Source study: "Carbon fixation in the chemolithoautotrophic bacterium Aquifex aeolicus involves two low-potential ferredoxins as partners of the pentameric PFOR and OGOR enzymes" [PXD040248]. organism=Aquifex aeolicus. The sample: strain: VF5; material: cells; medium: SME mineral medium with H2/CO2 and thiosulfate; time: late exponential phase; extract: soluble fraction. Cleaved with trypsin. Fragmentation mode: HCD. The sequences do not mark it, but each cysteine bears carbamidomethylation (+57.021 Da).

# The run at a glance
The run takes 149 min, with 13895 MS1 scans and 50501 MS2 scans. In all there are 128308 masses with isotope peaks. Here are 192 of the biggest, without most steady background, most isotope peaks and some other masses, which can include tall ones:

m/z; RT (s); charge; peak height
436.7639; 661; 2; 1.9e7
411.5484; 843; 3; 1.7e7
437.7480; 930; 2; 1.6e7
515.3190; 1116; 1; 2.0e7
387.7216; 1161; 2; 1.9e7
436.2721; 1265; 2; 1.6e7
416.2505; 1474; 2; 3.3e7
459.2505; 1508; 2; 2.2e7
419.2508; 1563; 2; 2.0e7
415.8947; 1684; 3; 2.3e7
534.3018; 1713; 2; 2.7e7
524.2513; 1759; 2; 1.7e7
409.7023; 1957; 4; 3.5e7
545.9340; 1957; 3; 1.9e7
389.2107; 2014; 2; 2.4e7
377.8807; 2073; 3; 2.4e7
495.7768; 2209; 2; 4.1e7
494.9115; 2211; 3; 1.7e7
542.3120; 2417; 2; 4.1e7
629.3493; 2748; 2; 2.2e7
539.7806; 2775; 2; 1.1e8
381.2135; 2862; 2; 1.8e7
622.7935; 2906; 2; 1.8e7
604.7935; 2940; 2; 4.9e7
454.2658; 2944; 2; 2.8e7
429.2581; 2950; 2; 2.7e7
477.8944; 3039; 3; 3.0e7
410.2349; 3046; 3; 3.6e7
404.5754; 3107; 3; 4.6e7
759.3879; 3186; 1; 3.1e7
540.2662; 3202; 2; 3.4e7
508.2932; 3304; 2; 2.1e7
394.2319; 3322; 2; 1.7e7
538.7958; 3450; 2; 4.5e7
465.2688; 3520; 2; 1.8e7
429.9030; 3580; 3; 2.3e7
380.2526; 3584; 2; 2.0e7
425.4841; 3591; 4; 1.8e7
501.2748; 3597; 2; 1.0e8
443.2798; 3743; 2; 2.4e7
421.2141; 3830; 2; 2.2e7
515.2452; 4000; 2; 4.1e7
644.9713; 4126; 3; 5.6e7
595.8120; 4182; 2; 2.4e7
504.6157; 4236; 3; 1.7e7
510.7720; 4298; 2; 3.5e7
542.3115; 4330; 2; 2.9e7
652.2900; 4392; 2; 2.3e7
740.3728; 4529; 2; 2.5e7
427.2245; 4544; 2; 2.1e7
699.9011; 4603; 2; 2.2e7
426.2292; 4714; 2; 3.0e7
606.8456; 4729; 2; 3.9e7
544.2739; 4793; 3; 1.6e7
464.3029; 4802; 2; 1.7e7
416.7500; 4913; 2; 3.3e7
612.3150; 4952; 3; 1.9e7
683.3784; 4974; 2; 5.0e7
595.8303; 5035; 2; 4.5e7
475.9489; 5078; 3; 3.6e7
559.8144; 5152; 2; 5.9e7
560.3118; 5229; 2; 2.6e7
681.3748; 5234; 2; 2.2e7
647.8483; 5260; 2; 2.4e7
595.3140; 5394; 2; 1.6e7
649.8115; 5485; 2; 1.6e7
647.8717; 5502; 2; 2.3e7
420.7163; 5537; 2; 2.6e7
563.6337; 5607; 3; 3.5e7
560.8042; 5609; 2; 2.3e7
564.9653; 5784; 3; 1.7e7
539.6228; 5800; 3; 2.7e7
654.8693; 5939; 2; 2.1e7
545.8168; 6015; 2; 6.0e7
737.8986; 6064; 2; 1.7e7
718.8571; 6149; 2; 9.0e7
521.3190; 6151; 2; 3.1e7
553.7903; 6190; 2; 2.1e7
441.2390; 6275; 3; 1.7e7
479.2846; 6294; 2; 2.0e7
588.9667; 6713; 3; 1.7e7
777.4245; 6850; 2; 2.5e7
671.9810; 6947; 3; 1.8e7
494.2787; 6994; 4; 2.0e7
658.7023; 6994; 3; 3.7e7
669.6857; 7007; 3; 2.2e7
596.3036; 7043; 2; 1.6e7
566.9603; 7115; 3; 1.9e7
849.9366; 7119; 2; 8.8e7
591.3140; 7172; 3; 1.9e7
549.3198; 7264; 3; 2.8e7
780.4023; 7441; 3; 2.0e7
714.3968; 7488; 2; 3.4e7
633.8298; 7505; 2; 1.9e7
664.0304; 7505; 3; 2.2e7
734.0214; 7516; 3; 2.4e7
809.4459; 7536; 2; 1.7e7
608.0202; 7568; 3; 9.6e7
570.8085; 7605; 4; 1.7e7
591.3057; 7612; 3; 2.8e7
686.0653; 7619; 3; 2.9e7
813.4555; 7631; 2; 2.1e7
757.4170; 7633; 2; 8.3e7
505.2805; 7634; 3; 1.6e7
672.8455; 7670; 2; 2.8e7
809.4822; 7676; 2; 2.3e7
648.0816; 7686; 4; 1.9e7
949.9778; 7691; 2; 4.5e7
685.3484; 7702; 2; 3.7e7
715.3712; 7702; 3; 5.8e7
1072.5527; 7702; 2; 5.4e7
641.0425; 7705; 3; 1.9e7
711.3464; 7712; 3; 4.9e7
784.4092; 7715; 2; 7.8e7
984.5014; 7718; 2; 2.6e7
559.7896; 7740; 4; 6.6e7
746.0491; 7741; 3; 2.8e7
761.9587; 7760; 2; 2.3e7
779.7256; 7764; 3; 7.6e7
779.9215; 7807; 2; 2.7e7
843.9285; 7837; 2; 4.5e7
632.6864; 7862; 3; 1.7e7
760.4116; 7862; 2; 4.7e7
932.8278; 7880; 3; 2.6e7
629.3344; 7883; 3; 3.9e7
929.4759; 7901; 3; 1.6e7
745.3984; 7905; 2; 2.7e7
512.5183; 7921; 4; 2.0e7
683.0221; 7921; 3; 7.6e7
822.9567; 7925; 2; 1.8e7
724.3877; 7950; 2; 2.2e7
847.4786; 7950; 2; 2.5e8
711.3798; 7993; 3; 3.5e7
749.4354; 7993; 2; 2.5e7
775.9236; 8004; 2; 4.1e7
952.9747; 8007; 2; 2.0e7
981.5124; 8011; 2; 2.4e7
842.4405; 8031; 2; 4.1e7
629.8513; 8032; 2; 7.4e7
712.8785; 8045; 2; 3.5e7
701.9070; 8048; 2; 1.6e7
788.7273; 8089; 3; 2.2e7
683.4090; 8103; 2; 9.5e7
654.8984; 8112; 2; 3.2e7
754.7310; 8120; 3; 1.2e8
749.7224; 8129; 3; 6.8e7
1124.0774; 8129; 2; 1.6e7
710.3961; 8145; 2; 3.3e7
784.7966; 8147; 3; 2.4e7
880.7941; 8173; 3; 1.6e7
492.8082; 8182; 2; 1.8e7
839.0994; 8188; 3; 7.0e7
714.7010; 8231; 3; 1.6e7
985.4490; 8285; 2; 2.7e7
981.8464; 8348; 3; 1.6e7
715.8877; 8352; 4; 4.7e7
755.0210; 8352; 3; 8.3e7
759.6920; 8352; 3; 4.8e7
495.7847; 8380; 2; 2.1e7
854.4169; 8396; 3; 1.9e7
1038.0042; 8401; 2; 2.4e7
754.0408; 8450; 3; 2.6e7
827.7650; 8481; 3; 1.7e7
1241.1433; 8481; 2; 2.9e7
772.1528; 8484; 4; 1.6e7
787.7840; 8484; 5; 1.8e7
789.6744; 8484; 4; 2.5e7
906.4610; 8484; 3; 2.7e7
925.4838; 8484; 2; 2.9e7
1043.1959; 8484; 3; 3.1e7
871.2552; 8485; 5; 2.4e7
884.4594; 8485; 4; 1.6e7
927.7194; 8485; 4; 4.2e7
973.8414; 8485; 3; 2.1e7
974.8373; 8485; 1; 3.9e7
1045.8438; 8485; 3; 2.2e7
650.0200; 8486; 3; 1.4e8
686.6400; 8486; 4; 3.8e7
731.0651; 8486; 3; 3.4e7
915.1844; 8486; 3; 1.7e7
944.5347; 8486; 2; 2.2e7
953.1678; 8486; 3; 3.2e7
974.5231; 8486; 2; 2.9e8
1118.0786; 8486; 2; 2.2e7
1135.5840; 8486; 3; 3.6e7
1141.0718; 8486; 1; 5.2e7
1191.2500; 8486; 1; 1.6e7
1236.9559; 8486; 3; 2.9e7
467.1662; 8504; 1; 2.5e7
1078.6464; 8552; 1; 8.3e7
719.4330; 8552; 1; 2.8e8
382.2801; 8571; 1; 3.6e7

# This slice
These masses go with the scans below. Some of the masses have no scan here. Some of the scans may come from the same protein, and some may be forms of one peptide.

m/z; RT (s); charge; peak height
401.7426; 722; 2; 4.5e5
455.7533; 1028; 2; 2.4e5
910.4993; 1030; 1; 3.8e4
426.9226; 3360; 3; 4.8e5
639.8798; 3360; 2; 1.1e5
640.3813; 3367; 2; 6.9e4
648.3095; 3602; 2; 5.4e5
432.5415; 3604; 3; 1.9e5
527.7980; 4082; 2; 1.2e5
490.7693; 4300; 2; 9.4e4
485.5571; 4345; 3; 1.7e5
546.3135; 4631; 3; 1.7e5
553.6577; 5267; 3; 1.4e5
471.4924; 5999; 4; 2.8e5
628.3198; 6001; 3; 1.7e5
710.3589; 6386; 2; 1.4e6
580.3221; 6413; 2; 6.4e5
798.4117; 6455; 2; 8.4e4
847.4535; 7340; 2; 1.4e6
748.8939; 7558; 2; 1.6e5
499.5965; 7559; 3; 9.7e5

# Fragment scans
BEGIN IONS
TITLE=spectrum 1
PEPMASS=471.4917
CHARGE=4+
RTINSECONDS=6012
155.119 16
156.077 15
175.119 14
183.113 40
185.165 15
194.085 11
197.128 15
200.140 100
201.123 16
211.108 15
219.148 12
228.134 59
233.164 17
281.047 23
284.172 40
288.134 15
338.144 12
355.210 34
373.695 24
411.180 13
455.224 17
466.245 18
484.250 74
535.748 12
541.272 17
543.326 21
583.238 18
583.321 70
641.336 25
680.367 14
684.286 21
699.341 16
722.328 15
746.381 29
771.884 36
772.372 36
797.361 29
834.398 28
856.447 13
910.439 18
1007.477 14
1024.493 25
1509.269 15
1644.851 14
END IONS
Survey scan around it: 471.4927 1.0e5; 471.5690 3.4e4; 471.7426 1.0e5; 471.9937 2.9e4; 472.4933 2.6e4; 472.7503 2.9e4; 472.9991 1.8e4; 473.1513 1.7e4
Peak identities: 200.14: a2, 484.25: y4, 583.32: y5, 228.13: b2, 284.17: y2, 771.88: y13++, 355.21: y3, 746.38: y6, 641.34: y11++, 1024.49: b9, 373.70: y6++, 466.25: y4-H2O, 722.33: b6-NH3, 211.11: b2-NH3, 1007.48: b9-NH3, 411.18: CHL internal, 338.14: EAH internal
Best match: LNITCHLGDLYVEAHK
P(correct): 0.99
Protein: Phosphoglycerate mutase (pgmA, O67797)

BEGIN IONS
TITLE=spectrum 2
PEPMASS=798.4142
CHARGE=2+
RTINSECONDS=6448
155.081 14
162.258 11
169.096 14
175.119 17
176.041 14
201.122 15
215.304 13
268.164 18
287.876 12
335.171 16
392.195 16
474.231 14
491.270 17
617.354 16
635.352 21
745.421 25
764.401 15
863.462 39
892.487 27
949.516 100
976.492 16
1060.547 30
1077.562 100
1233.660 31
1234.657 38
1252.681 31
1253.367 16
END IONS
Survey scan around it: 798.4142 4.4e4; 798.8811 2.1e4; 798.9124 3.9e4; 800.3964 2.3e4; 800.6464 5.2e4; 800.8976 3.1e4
Peak identities: 949.52: y9, 1077.56: y10, 1234.66: y12 M+1, 1233.66: y12, 1060.55: y10-NH3, 892.49: y8, 745.42: y7, 175.12: y1, 617.35: y5
Best match: AGAYGVQGFGATIVER
P(correct): 0.90
Protein: dTTP/UTP pyrophosphatase (aq_1718, O67613)

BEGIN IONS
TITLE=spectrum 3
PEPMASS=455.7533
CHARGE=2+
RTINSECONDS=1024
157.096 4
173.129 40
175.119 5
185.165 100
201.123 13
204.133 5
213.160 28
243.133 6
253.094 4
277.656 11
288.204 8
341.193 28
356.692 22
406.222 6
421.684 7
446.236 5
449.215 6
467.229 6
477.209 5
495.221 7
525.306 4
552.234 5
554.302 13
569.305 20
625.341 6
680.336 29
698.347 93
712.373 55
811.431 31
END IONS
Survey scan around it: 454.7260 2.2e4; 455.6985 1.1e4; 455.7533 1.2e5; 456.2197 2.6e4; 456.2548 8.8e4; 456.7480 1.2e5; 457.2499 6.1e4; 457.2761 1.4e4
Peak identities: 185.17: a2, 698.35: y6, 811.43: y7, 680.34: y6-H2O, 341.19: y3, 213.16: b2, 569.31: y5, 495.22: EIDH internal, 406.22: y7++, 243.13: IE internal, 204.13: y2, 253.09: DH internal
Best match: VIEIDHGK
P(correct): 0.99
Protein: Phosphoglycerate mutase (pgmA, O67797)

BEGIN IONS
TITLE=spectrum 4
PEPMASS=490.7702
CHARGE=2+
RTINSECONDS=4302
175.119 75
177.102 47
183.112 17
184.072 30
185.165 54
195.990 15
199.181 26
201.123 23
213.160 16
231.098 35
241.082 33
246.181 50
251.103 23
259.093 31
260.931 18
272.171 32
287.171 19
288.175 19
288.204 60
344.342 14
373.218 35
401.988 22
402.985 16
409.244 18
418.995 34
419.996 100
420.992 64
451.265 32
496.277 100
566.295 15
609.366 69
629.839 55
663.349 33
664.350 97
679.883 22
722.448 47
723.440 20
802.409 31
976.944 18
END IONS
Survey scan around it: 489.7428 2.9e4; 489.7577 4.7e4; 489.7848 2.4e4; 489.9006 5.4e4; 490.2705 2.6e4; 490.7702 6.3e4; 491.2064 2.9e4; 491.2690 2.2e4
Peak identities: 496.28: y4, 609.37: y5, 246.18: y2, 722.45: y6, 231.10: a2, 241.08: b2-H2O, 259.09: b2, 409.24: y3
Best match: EEIISYVK
P(correct): 0.99
Protein: dTTP/UTP pyrophosphatase (aq_1718, O67613)

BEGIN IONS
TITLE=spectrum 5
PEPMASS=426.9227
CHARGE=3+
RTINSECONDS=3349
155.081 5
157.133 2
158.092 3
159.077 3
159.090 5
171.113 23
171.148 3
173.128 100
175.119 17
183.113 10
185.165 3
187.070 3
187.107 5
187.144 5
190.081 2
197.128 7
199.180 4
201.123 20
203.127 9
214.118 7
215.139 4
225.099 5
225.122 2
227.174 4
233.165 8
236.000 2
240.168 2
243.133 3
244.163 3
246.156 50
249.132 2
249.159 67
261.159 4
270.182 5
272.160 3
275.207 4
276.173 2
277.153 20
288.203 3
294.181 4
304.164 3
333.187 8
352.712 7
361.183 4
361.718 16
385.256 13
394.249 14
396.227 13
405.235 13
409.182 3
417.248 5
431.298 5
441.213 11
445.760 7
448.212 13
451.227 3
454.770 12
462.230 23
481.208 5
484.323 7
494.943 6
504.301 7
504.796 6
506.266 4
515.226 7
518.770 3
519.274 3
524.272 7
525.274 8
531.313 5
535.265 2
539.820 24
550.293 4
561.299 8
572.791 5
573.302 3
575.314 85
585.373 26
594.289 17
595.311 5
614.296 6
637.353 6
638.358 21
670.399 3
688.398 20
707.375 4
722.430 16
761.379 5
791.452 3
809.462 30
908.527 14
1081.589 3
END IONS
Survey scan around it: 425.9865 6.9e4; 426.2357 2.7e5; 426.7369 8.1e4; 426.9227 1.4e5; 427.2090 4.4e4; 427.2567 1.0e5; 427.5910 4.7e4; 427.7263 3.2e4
Peak identities: 173.13: a2, 809.46: y7, 585.37: y5, 539.82: y10++, 201.12: b2, 175.12: y1, 361.72: y6++, 722.43: y6, 908.53: y8, 405.24: y7++, 385.26: y3, 396.23: y7-H2O++, 454.77: y8++, 183.11: b2-H2O, 445.76: y8-H2O++, 484.32: y4, 504.30: y9++, 352.71: y6-H2O++, 531.31: y10-NH3++, 270.18: VAV internal, 158.09: y1-NH3, 288.20: y2, 272.16: b3, 791.45: y7-H2O, 244.16: a3
Best match: TVAVVSHTVPIR
P(correct): 0.99
Protein: Phosphoglycerate mutase (pgmA, O67797)
Likely interfering peptide: YLLTDAR [z=2] - 246.16: y2, 277.15: b2, 361.18: y3, 462.23: y4, 575.31: y5, 688.40: y6

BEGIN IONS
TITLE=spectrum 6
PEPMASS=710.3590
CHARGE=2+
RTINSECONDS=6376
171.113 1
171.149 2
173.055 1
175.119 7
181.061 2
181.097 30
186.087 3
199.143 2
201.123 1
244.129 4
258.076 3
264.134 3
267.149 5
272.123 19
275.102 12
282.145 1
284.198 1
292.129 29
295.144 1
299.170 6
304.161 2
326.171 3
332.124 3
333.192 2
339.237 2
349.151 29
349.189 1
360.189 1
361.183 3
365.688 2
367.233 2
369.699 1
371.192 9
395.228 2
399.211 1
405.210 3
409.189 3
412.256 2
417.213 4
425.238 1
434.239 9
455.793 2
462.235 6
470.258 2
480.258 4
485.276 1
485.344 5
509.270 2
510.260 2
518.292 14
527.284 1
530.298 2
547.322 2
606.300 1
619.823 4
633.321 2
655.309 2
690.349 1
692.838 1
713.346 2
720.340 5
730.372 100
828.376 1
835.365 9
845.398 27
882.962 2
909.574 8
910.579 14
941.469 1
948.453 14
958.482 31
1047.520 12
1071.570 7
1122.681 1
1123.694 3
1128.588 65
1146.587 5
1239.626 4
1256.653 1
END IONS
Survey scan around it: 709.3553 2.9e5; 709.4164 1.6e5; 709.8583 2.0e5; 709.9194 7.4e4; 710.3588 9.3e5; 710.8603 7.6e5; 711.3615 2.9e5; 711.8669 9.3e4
Peak identities: 730.37: y6, 1128.59: y10, 958.48: y8, 349.15: b3, 292.13: b2, 845.40: y7, 518.29: y4, 275.10: b2-NH3, 434.24: a4, 1071.57: y9, 175.12: y1, 462.24: b4, 299.17: QGL internal, 1239.63: y11-NH3, 619.82: y11-H2O++, 186.09: QG internal, 405.21: y3, 326.17: LDP internal, 332.12: b3-NH3, 264.13: a2, 365.69: y6++, 304.16: y2, 713.35: y6-NH3, 412.26: QGLL internal, 633.32: y5, 1256.65: y11, 690.35: b6, 171.11: GL internal, 527.28: y9-H2O++, 828.38: y7-NH3, 284.20: GLL internal
Best match: YQGLLDPDLTER
P(correct): 0.99
Protein: Phosphoglycerate mutase (pgmA, O67797)
Likely interfering peptide: DGVVVIDNSSAWR [z=2] - 173.06: b2, 272.12: b3, 371.19: b4, 470.26: b5, 606.30: y5, 720.34: y6, 835.37: y7, 948.45: y8, 1047.52: y9, 1146.59: y10

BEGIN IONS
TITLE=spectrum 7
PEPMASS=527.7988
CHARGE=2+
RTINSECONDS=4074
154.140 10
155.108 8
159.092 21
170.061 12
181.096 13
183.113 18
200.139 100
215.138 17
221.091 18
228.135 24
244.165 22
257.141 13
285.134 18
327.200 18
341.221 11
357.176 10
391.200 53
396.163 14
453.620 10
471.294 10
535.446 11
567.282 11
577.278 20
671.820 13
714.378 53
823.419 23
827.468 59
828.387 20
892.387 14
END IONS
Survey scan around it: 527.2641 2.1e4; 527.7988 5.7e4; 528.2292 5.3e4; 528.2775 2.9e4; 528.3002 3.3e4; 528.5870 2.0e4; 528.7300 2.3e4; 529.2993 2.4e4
Peak identities: no assignments
Best match: unidentified

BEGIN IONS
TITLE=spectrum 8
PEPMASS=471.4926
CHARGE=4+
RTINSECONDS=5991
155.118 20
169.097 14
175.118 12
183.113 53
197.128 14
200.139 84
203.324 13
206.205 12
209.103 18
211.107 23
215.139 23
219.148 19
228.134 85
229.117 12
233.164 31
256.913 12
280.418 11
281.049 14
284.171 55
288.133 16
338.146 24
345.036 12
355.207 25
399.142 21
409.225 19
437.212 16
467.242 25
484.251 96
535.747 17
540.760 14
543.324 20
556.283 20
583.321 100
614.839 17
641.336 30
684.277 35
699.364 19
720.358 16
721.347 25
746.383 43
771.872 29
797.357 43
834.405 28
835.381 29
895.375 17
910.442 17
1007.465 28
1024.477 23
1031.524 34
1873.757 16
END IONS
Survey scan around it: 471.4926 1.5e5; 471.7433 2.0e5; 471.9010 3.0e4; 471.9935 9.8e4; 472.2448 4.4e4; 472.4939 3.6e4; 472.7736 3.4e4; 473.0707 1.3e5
Same precursor as scan 1 and at about the same time. Recurring here: scan 1's b2, y2, y3, y4, y5, y6, y11++ and y13++.
Peak identities: 583.32: y5, 484.25: y4, 228.13: b2, 200.14: a2, 284.17: y2, 746.38: y6, 1031.52: y9, 641.34: y11++, 771.87: y13++, 1007.47: b9-NH3, 721.35: y12++, 355.21: y3, 338.15: EAH internal, 215.14: IT internal, 211.11: b2-NH3, 399.14: TCH internal, 209.10: AH internal, 437.21: VEAH internal, 197.13: IT-H2O internal, 229.12: DL internal
Best match: LNITCHLGDLYVEAHK
P(correct): 0.99
Protein: Phosphoglycerate mutase (pgmA, O67797)

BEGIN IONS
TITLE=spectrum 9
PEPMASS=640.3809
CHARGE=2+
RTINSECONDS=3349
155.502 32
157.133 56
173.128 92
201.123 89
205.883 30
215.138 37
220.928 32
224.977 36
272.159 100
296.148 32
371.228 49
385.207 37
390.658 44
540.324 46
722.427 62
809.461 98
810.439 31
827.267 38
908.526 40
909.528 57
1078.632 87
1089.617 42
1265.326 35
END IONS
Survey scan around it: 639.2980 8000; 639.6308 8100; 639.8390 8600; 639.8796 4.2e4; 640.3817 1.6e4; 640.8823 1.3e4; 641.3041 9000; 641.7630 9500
Peak identities: 272.16: b3, 809.46: y7, 173.13: a2, 201.12: b2, 1078.63: y10, 722.43: y6, 909.53: y8 M+1, 371.23: b4, 908.53: y8
Best match: TVAVVSHTVPIR at M+1
P(correct): 0.90
Protein: Phosphoglycerate mutase (pgmA, O67797)

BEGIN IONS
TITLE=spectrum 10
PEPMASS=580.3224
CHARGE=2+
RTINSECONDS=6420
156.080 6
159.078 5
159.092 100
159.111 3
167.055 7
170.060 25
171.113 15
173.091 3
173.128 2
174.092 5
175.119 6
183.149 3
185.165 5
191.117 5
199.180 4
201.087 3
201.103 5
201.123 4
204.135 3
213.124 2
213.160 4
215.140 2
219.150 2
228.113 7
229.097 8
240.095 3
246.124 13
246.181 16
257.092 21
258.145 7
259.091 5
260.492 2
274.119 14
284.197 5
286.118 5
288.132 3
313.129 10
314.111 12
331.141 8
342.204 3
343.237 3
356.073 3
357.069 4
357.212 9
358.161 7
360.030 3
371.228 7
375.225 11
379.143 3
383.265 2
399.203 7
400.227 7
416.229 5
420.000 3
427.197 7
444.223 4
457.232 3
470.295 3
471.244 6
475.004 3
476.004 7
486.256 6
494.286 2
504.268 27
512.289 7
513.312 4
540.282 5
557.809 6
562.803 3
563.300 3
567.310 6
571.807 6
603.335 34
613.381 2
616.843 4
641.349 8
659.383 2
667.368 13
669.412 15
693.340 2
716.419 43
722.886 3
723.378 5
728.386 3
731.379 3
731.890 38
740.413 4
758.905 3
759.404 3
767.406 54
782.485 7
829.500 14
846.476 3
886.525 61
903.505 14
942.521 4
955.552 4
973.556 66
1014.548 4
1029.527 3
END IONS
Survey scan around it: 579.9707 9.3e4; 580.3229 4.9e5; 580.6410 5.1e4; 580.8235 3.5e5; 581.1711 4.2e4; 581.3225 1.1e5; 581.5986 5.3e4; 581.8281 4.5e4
Peak identities: 159.09: immonium W, 973.56: y9, 886.53: y8, 767.41: b7-H2O, 716.42: y6, 603.34: y5, 504.27: y4, 246.18: y2, 171.11: GL internal, 829.50: y7, 274.12: b2, 246.12: a2, 375.23: y3, 313.13: b3-H2O, 357.21: y3-H2O, 331.14: b3, 358.16: VEE internal, 258.15: SGL internal, 371.23: SGLL internal, 471.24: LVEE internal, 486.26: y4-H2O, 571.81: precursor-NH3++, 416.23: a4, 259.09: EE internal, 284.20: GLL internal, 185.17: LV-CO internal, 213.16: LV internal, 444.22: b4, 955.55: y9-H2O, 457.23: VEEV internal, 342.20: LVE internal, 383.27: GLLV internal
Best match: WSGLLVEEVK
P(correct): 0.99
Protein: Phosphoglycerate mutase (pgmA, O67797)

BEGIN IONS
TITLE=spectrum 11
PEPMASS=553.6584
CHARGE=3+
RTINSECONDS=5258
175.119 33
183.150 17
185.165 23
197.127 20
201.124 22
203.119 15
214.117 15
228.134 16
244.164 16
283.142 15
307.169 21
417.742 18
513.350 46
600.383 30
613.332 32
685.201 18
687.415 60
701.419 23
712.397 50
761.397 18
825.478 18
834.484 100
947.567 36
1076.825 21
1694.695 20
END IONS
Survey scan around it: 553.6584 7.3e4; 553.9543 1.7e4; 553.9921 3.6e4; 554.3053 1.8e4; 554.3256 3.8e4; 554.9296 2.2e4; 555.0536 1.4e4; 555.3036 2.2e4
Peak identities: 834.48: y7, 687.42: y6, 712.40: b6, 513.35: y4, 947.57: y8, 175.12: y1, 613.33: b5, 600.38: y5, 701.42: y12++, 307.17: b5++, 825.48: b7, 417.74: y7++, 228.13: NI internal
Best match: KENIQVLFSSPLKR
P(correct): 0.99
Protein: Phosphoglycerate mutase (pgmA, O67797)

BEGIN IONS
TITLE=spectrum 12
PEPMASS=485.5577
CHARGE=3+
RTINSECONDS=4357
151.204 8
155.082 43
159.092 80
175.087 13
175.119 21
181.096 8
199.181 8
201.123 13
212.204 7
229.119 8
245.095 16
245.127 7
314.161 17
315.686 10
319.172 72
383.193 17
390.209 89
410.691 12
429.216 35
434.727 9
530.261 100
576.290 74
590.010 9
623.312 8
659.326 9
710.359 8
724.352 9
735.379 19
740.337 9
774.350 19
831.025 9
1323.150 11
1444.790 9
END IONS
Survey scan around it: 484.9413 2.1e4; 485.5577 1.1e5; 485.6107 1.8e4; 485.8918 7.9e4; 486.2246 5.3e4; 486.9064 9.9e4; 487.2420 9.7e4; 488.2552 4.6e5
Peak identities: no assignments
Best match: none found

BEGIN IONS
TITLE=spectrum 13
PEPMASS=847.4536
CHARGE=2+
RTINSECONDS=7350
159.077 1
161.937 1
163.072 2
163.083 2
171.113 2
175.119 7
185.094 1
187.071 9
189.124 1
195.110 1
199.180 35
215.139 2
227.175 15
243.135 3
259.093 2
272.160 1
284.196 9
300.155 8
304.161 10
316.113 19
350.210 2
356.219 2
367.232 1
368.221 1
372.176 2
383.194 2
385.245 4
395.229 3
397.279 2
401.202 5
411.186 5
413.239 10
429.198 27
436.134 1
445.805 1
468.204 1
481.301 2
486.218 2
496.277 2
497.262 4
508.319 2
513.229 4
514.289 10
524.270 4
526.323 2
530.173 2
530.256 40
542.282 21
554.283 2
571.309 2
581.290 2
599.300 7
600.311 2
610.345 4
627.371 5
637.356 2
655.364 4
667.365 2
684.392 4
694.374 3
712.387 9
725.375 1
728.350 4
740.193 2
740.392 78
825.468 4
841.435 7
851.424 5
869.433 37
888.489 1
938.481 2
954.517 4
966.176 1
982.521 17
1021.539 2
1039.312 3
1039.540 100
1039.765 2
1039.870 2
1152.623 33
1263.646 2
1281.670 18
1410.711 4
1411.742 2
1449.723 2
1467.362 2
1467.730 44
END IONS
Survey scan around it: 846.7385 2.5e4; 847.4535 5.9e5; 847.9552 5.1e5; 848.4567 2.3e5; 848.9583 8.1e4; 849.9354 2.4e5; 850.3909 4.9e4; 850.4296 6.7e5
Peak identities: 1039.54: y9, 740.39: y6, 1467.73: y13, 530.26: y4, 869.43: y7, 199.18: a2, 1152.62: y10, 429.20: IGEE internal, 542.28: b5, 316.11: GEE internal, 1281.67: y11, 982.52: y8, 227.18: b2, 413.24: b4, 514.29: a5, 304.16: y2, 187.07: GE internal, 284.20: b3, 712.39: b7, 300.16: IGE internal, 175.12: y1, 851.42: y7-H2O, 627.37: a6, 684.39: a7, 825.47: b8, 513.23: y4-NH3, 385.25: a4, 524.27: b5-H2O, 655.36: b6, 1410.71: y12, 954.52: b9, 395.23: b4-H2O, 243.14: EI internal, 694.37: b7-H2O, 171.11: IG internal, 637.36: b6-H2O, 215.14: EI-CO internal, 1263.65: y11-H2O, 1021.54: y9-H2O, 1449.72: y13-H2O, 259.09: EE internal, 372.18: EEI internal, 159.08: GE-CO internal
Best match: IIGEEIGLEPIPEER
P(correct): 0.99
Protein: Phosphoglycerate mutase (pgmA, O67797)

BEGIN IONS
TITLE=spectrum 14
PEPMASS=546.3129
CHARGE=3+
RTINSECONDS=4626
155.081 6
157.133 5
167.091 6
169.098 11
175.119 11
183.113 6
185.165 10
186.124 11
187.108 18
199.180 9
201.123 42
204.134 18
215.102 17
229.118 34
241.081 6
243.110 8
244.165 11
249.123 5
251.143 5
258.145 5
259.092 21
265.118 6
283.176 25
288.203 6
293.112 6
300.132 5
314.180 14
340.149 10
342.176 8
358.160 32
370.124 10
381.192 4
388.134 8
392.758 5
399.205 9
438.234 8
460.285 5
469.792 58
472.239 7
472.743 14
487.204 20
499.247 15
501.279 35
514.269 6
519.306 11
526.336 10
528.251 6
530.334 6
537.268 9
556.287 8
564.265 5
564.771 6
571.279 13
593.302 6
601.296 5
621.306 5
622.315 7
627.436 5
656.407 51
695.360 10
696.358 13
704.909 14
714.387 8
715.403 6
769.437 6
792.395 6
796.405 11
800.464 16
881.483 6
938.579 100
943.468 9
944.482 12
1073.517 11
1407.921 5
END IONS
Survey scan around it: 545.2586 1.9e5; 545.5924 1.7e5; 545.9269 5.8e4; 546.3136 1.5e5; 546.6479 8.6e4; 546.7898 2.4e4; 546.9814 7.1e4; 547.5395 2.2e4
Peak identities: 938.58: y9, 469.79: y9++, 656.41: y6, 201.12: a2, 229.12: b2, 358.16: b3, 283.18: PGK internal, 259.09: EE internal, 487.20: b4, 704.91: y13++, 186.12: GK internal, 796.41: b7, 175.12: y1, 526.34: y10++, 340.15: b3-H2O, 370.12: EEE-H2O internal, 388.13: EEE internal, 241.08: EE-H2O internal, 769.44: y14++, 155.08: PG internal, 392.76: y7++, 460.29: y4
Best match: VEEEVIPGKPVLTAR
P(correct): 0.99
Protein: dTTP/UTP pyrophosphatase (aq_1718, O67613)

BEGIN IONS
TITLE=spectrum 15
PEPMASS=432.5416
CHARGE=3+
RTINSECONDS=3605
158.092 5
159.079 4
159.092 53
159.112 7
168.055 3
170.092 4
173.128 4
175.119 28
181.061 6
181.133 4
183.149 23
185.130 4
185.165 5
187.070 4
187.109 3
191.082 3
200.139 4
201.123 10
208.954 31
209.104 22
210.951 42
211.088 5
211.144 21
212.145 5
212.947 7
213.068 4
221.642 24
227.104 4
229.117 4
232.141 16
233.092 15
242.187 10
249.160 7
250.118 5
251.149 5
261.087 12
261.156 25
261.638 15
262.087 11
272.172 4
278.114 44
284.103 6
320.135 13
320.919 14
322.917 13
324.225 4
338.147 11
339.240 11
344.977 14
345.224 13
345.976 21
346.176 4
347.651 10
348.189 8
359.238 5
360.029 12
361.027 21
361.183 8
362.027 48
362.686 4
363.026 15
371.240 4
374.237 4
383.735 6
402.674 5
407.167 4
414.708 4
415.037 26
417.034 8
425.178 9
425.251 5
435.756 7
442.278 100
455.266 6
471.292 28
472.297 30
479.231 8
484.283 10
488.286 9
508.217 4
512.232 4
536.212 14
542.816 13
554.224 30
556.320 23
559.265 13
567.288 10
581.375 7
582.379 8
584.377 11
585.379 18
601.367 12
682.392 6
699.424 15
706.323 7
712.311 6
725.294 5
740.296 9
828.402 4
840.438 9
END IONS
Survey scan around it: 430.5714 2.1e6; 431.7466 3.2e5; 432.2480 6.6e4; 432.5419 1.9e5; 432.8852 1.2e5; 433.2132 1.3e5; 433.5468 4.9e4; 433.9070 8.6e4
Peak identities: 442.28: y4, 159.09: immonium W, 554.22: b5, 175.12: y1, 221.64: y4++, 556.32: y5, 209.10: b2, 232.14: y2, 536.21: b5-H2O, 320.14: b3-H2O, 345.22: y3, 338.15: b3, 740.30: b6, 425.18: b4, 712.31: a6, 425.25: y4-NH3, 158.09: y1-NH3, 407.17: b4-H2O
Best match: HAESEWNPIGR
P(correct): 0.99
Protein: Phosphoglycerate mutase (pgmA, O67797)

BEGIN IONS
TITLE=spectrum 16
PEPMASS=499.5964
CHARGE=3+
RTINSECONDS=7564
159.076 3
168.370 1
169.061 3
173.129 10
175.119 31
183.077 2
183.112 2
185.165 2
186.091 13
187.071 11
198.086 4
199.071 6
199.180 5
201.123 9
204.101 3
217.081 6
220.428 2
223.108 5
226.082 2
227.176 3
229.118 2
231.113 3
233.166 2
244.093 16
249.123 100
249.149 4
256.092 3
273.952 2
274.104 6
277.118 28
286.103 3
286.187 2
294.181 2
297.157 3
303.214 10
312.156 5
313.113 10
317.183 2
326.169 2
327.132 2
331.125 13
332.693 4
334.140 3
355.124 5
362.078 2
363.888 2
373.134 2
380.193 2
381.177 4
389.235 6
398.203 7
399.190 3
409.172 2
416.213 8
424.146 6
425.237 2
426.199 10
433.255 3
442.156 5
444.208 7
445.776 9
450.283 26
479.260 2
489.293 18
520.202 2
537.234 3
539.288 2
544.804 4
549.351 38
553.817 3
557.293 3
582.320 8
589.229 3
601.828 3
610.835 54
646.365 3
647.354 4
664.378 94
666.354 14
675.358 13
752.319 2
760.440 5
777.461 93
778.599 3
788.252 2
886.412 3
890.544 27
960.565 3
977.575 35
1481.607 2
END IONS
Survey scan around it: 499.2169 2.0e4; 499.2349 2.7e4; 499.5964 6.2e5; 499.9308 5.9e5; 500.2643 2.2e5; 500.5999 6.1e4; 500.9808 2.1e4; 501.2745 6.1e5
Peak identities: 249.12: a2, 664.38: y5, 777.46: y6, 610.84: y11++, 549.35: y4, 977.58: y8, 175.12: y1, 277.12: b2, 890.54: y7, 450.28: y3, 489.29: y8++, 244.09: EGG internal, 666.35: y12-H2O++, 331.13: GGES internal, 675.36: y12++, 187.07: EG internal, 303.21: y2, 173.13: SL-CO internal, 445.78: y7++, 201.12: SL internal, 582.32: y10++, 217.08: ES internal, 199.07: ES-H2O internal, 389.24: y6++, 274.10: GES internal, 760.44: y6-NH3, 199.18: LL-CO internal, 544.80: y9-H2O++, 647.35: y5-NH3, 332.69: y5++, 646.37: y5-H2O, 256.09: GES-H2O internal, 601.83: y11-H2O++, 553.82: y9++, 169.06: EG-H2O internal, 433.26: y3-NH3, 589.23: b6-H2O, 227.18: LL internal, 334.14: b3, 159.08: EG-CO internal, 373.13: EGGE internal, 229.12: LD internal, 520.20: b5, 183.11: SL-H2O internal, 226.08: EGG-H2O internal, 286.19: y2-NH3
Best match: FEGGESLLDVFKR
P(correct): 0.99
Protein: Phosphoglycerate mutase (pgmA, O67797)

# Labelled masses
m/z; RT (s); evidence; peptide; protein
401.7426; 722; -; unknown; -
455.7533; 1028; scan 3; VIEIDHGK; pgmA
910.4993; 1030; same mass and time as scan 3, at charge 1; VIEIDHGK; pgmA
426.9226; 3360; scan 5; TVAVVSHTVPIR; pgmA
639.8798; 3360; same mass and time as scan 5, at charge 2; TVAVVSHTVPIR; pgmA
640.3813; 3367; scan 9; TVAVVSHTVPIR at M+1; pgmA
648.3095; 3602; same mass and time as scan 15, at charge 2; HAESEWNPIGR; pgmA
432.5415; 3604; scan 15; HAESEWNPIGR; pgmA
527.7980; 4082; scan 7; unknown; -
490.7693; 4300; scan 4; EEIISYVK; aq_1718
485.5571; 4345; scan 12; unknown; -
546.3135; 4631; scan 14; VEEEVIPGKPVLTAR; aq_1718
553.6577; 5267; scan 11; KENIQVLFSSPLKR; pgmA
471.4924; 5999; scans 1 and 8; LNITCHLGDLYVEAHK; pgmA
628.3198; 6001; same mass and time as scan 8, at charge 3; LNITCHLGDLYVEAHK; pgmA
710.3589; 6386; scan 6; YQGLLDPDLTER; pgmA
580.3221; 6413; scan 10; WSGLLVEEVK; pgmA
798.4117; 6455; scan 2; AGAYGVQGFGATIVER; aq_1718
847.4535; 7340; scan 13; IIGEEIGLEPIPEER; pgmA
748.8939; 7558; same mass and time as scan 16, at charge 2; FEGGESLLDVFKR; pgmA
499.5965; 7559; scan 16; FEGGESLLDVFKR; pgmA

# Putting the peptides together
- Scans 1, 3, 5, 6, 8, 9, 10, 11, 13, 15 and 16: 9 peptides of Phosphoglycerate mutase (pgmA, O67797). These scans cover residues 9-31, 45-58, 65-97, 116-128, 144-155 and 195-210 of its 212 residues.
- Scans 2, 4 and 14: 3 peptides of dTTP/UTP pyrophosphatase (aq_1718, O67613). These scans cover residues 30-44, 129-136 and 144-159 of its 190 residues.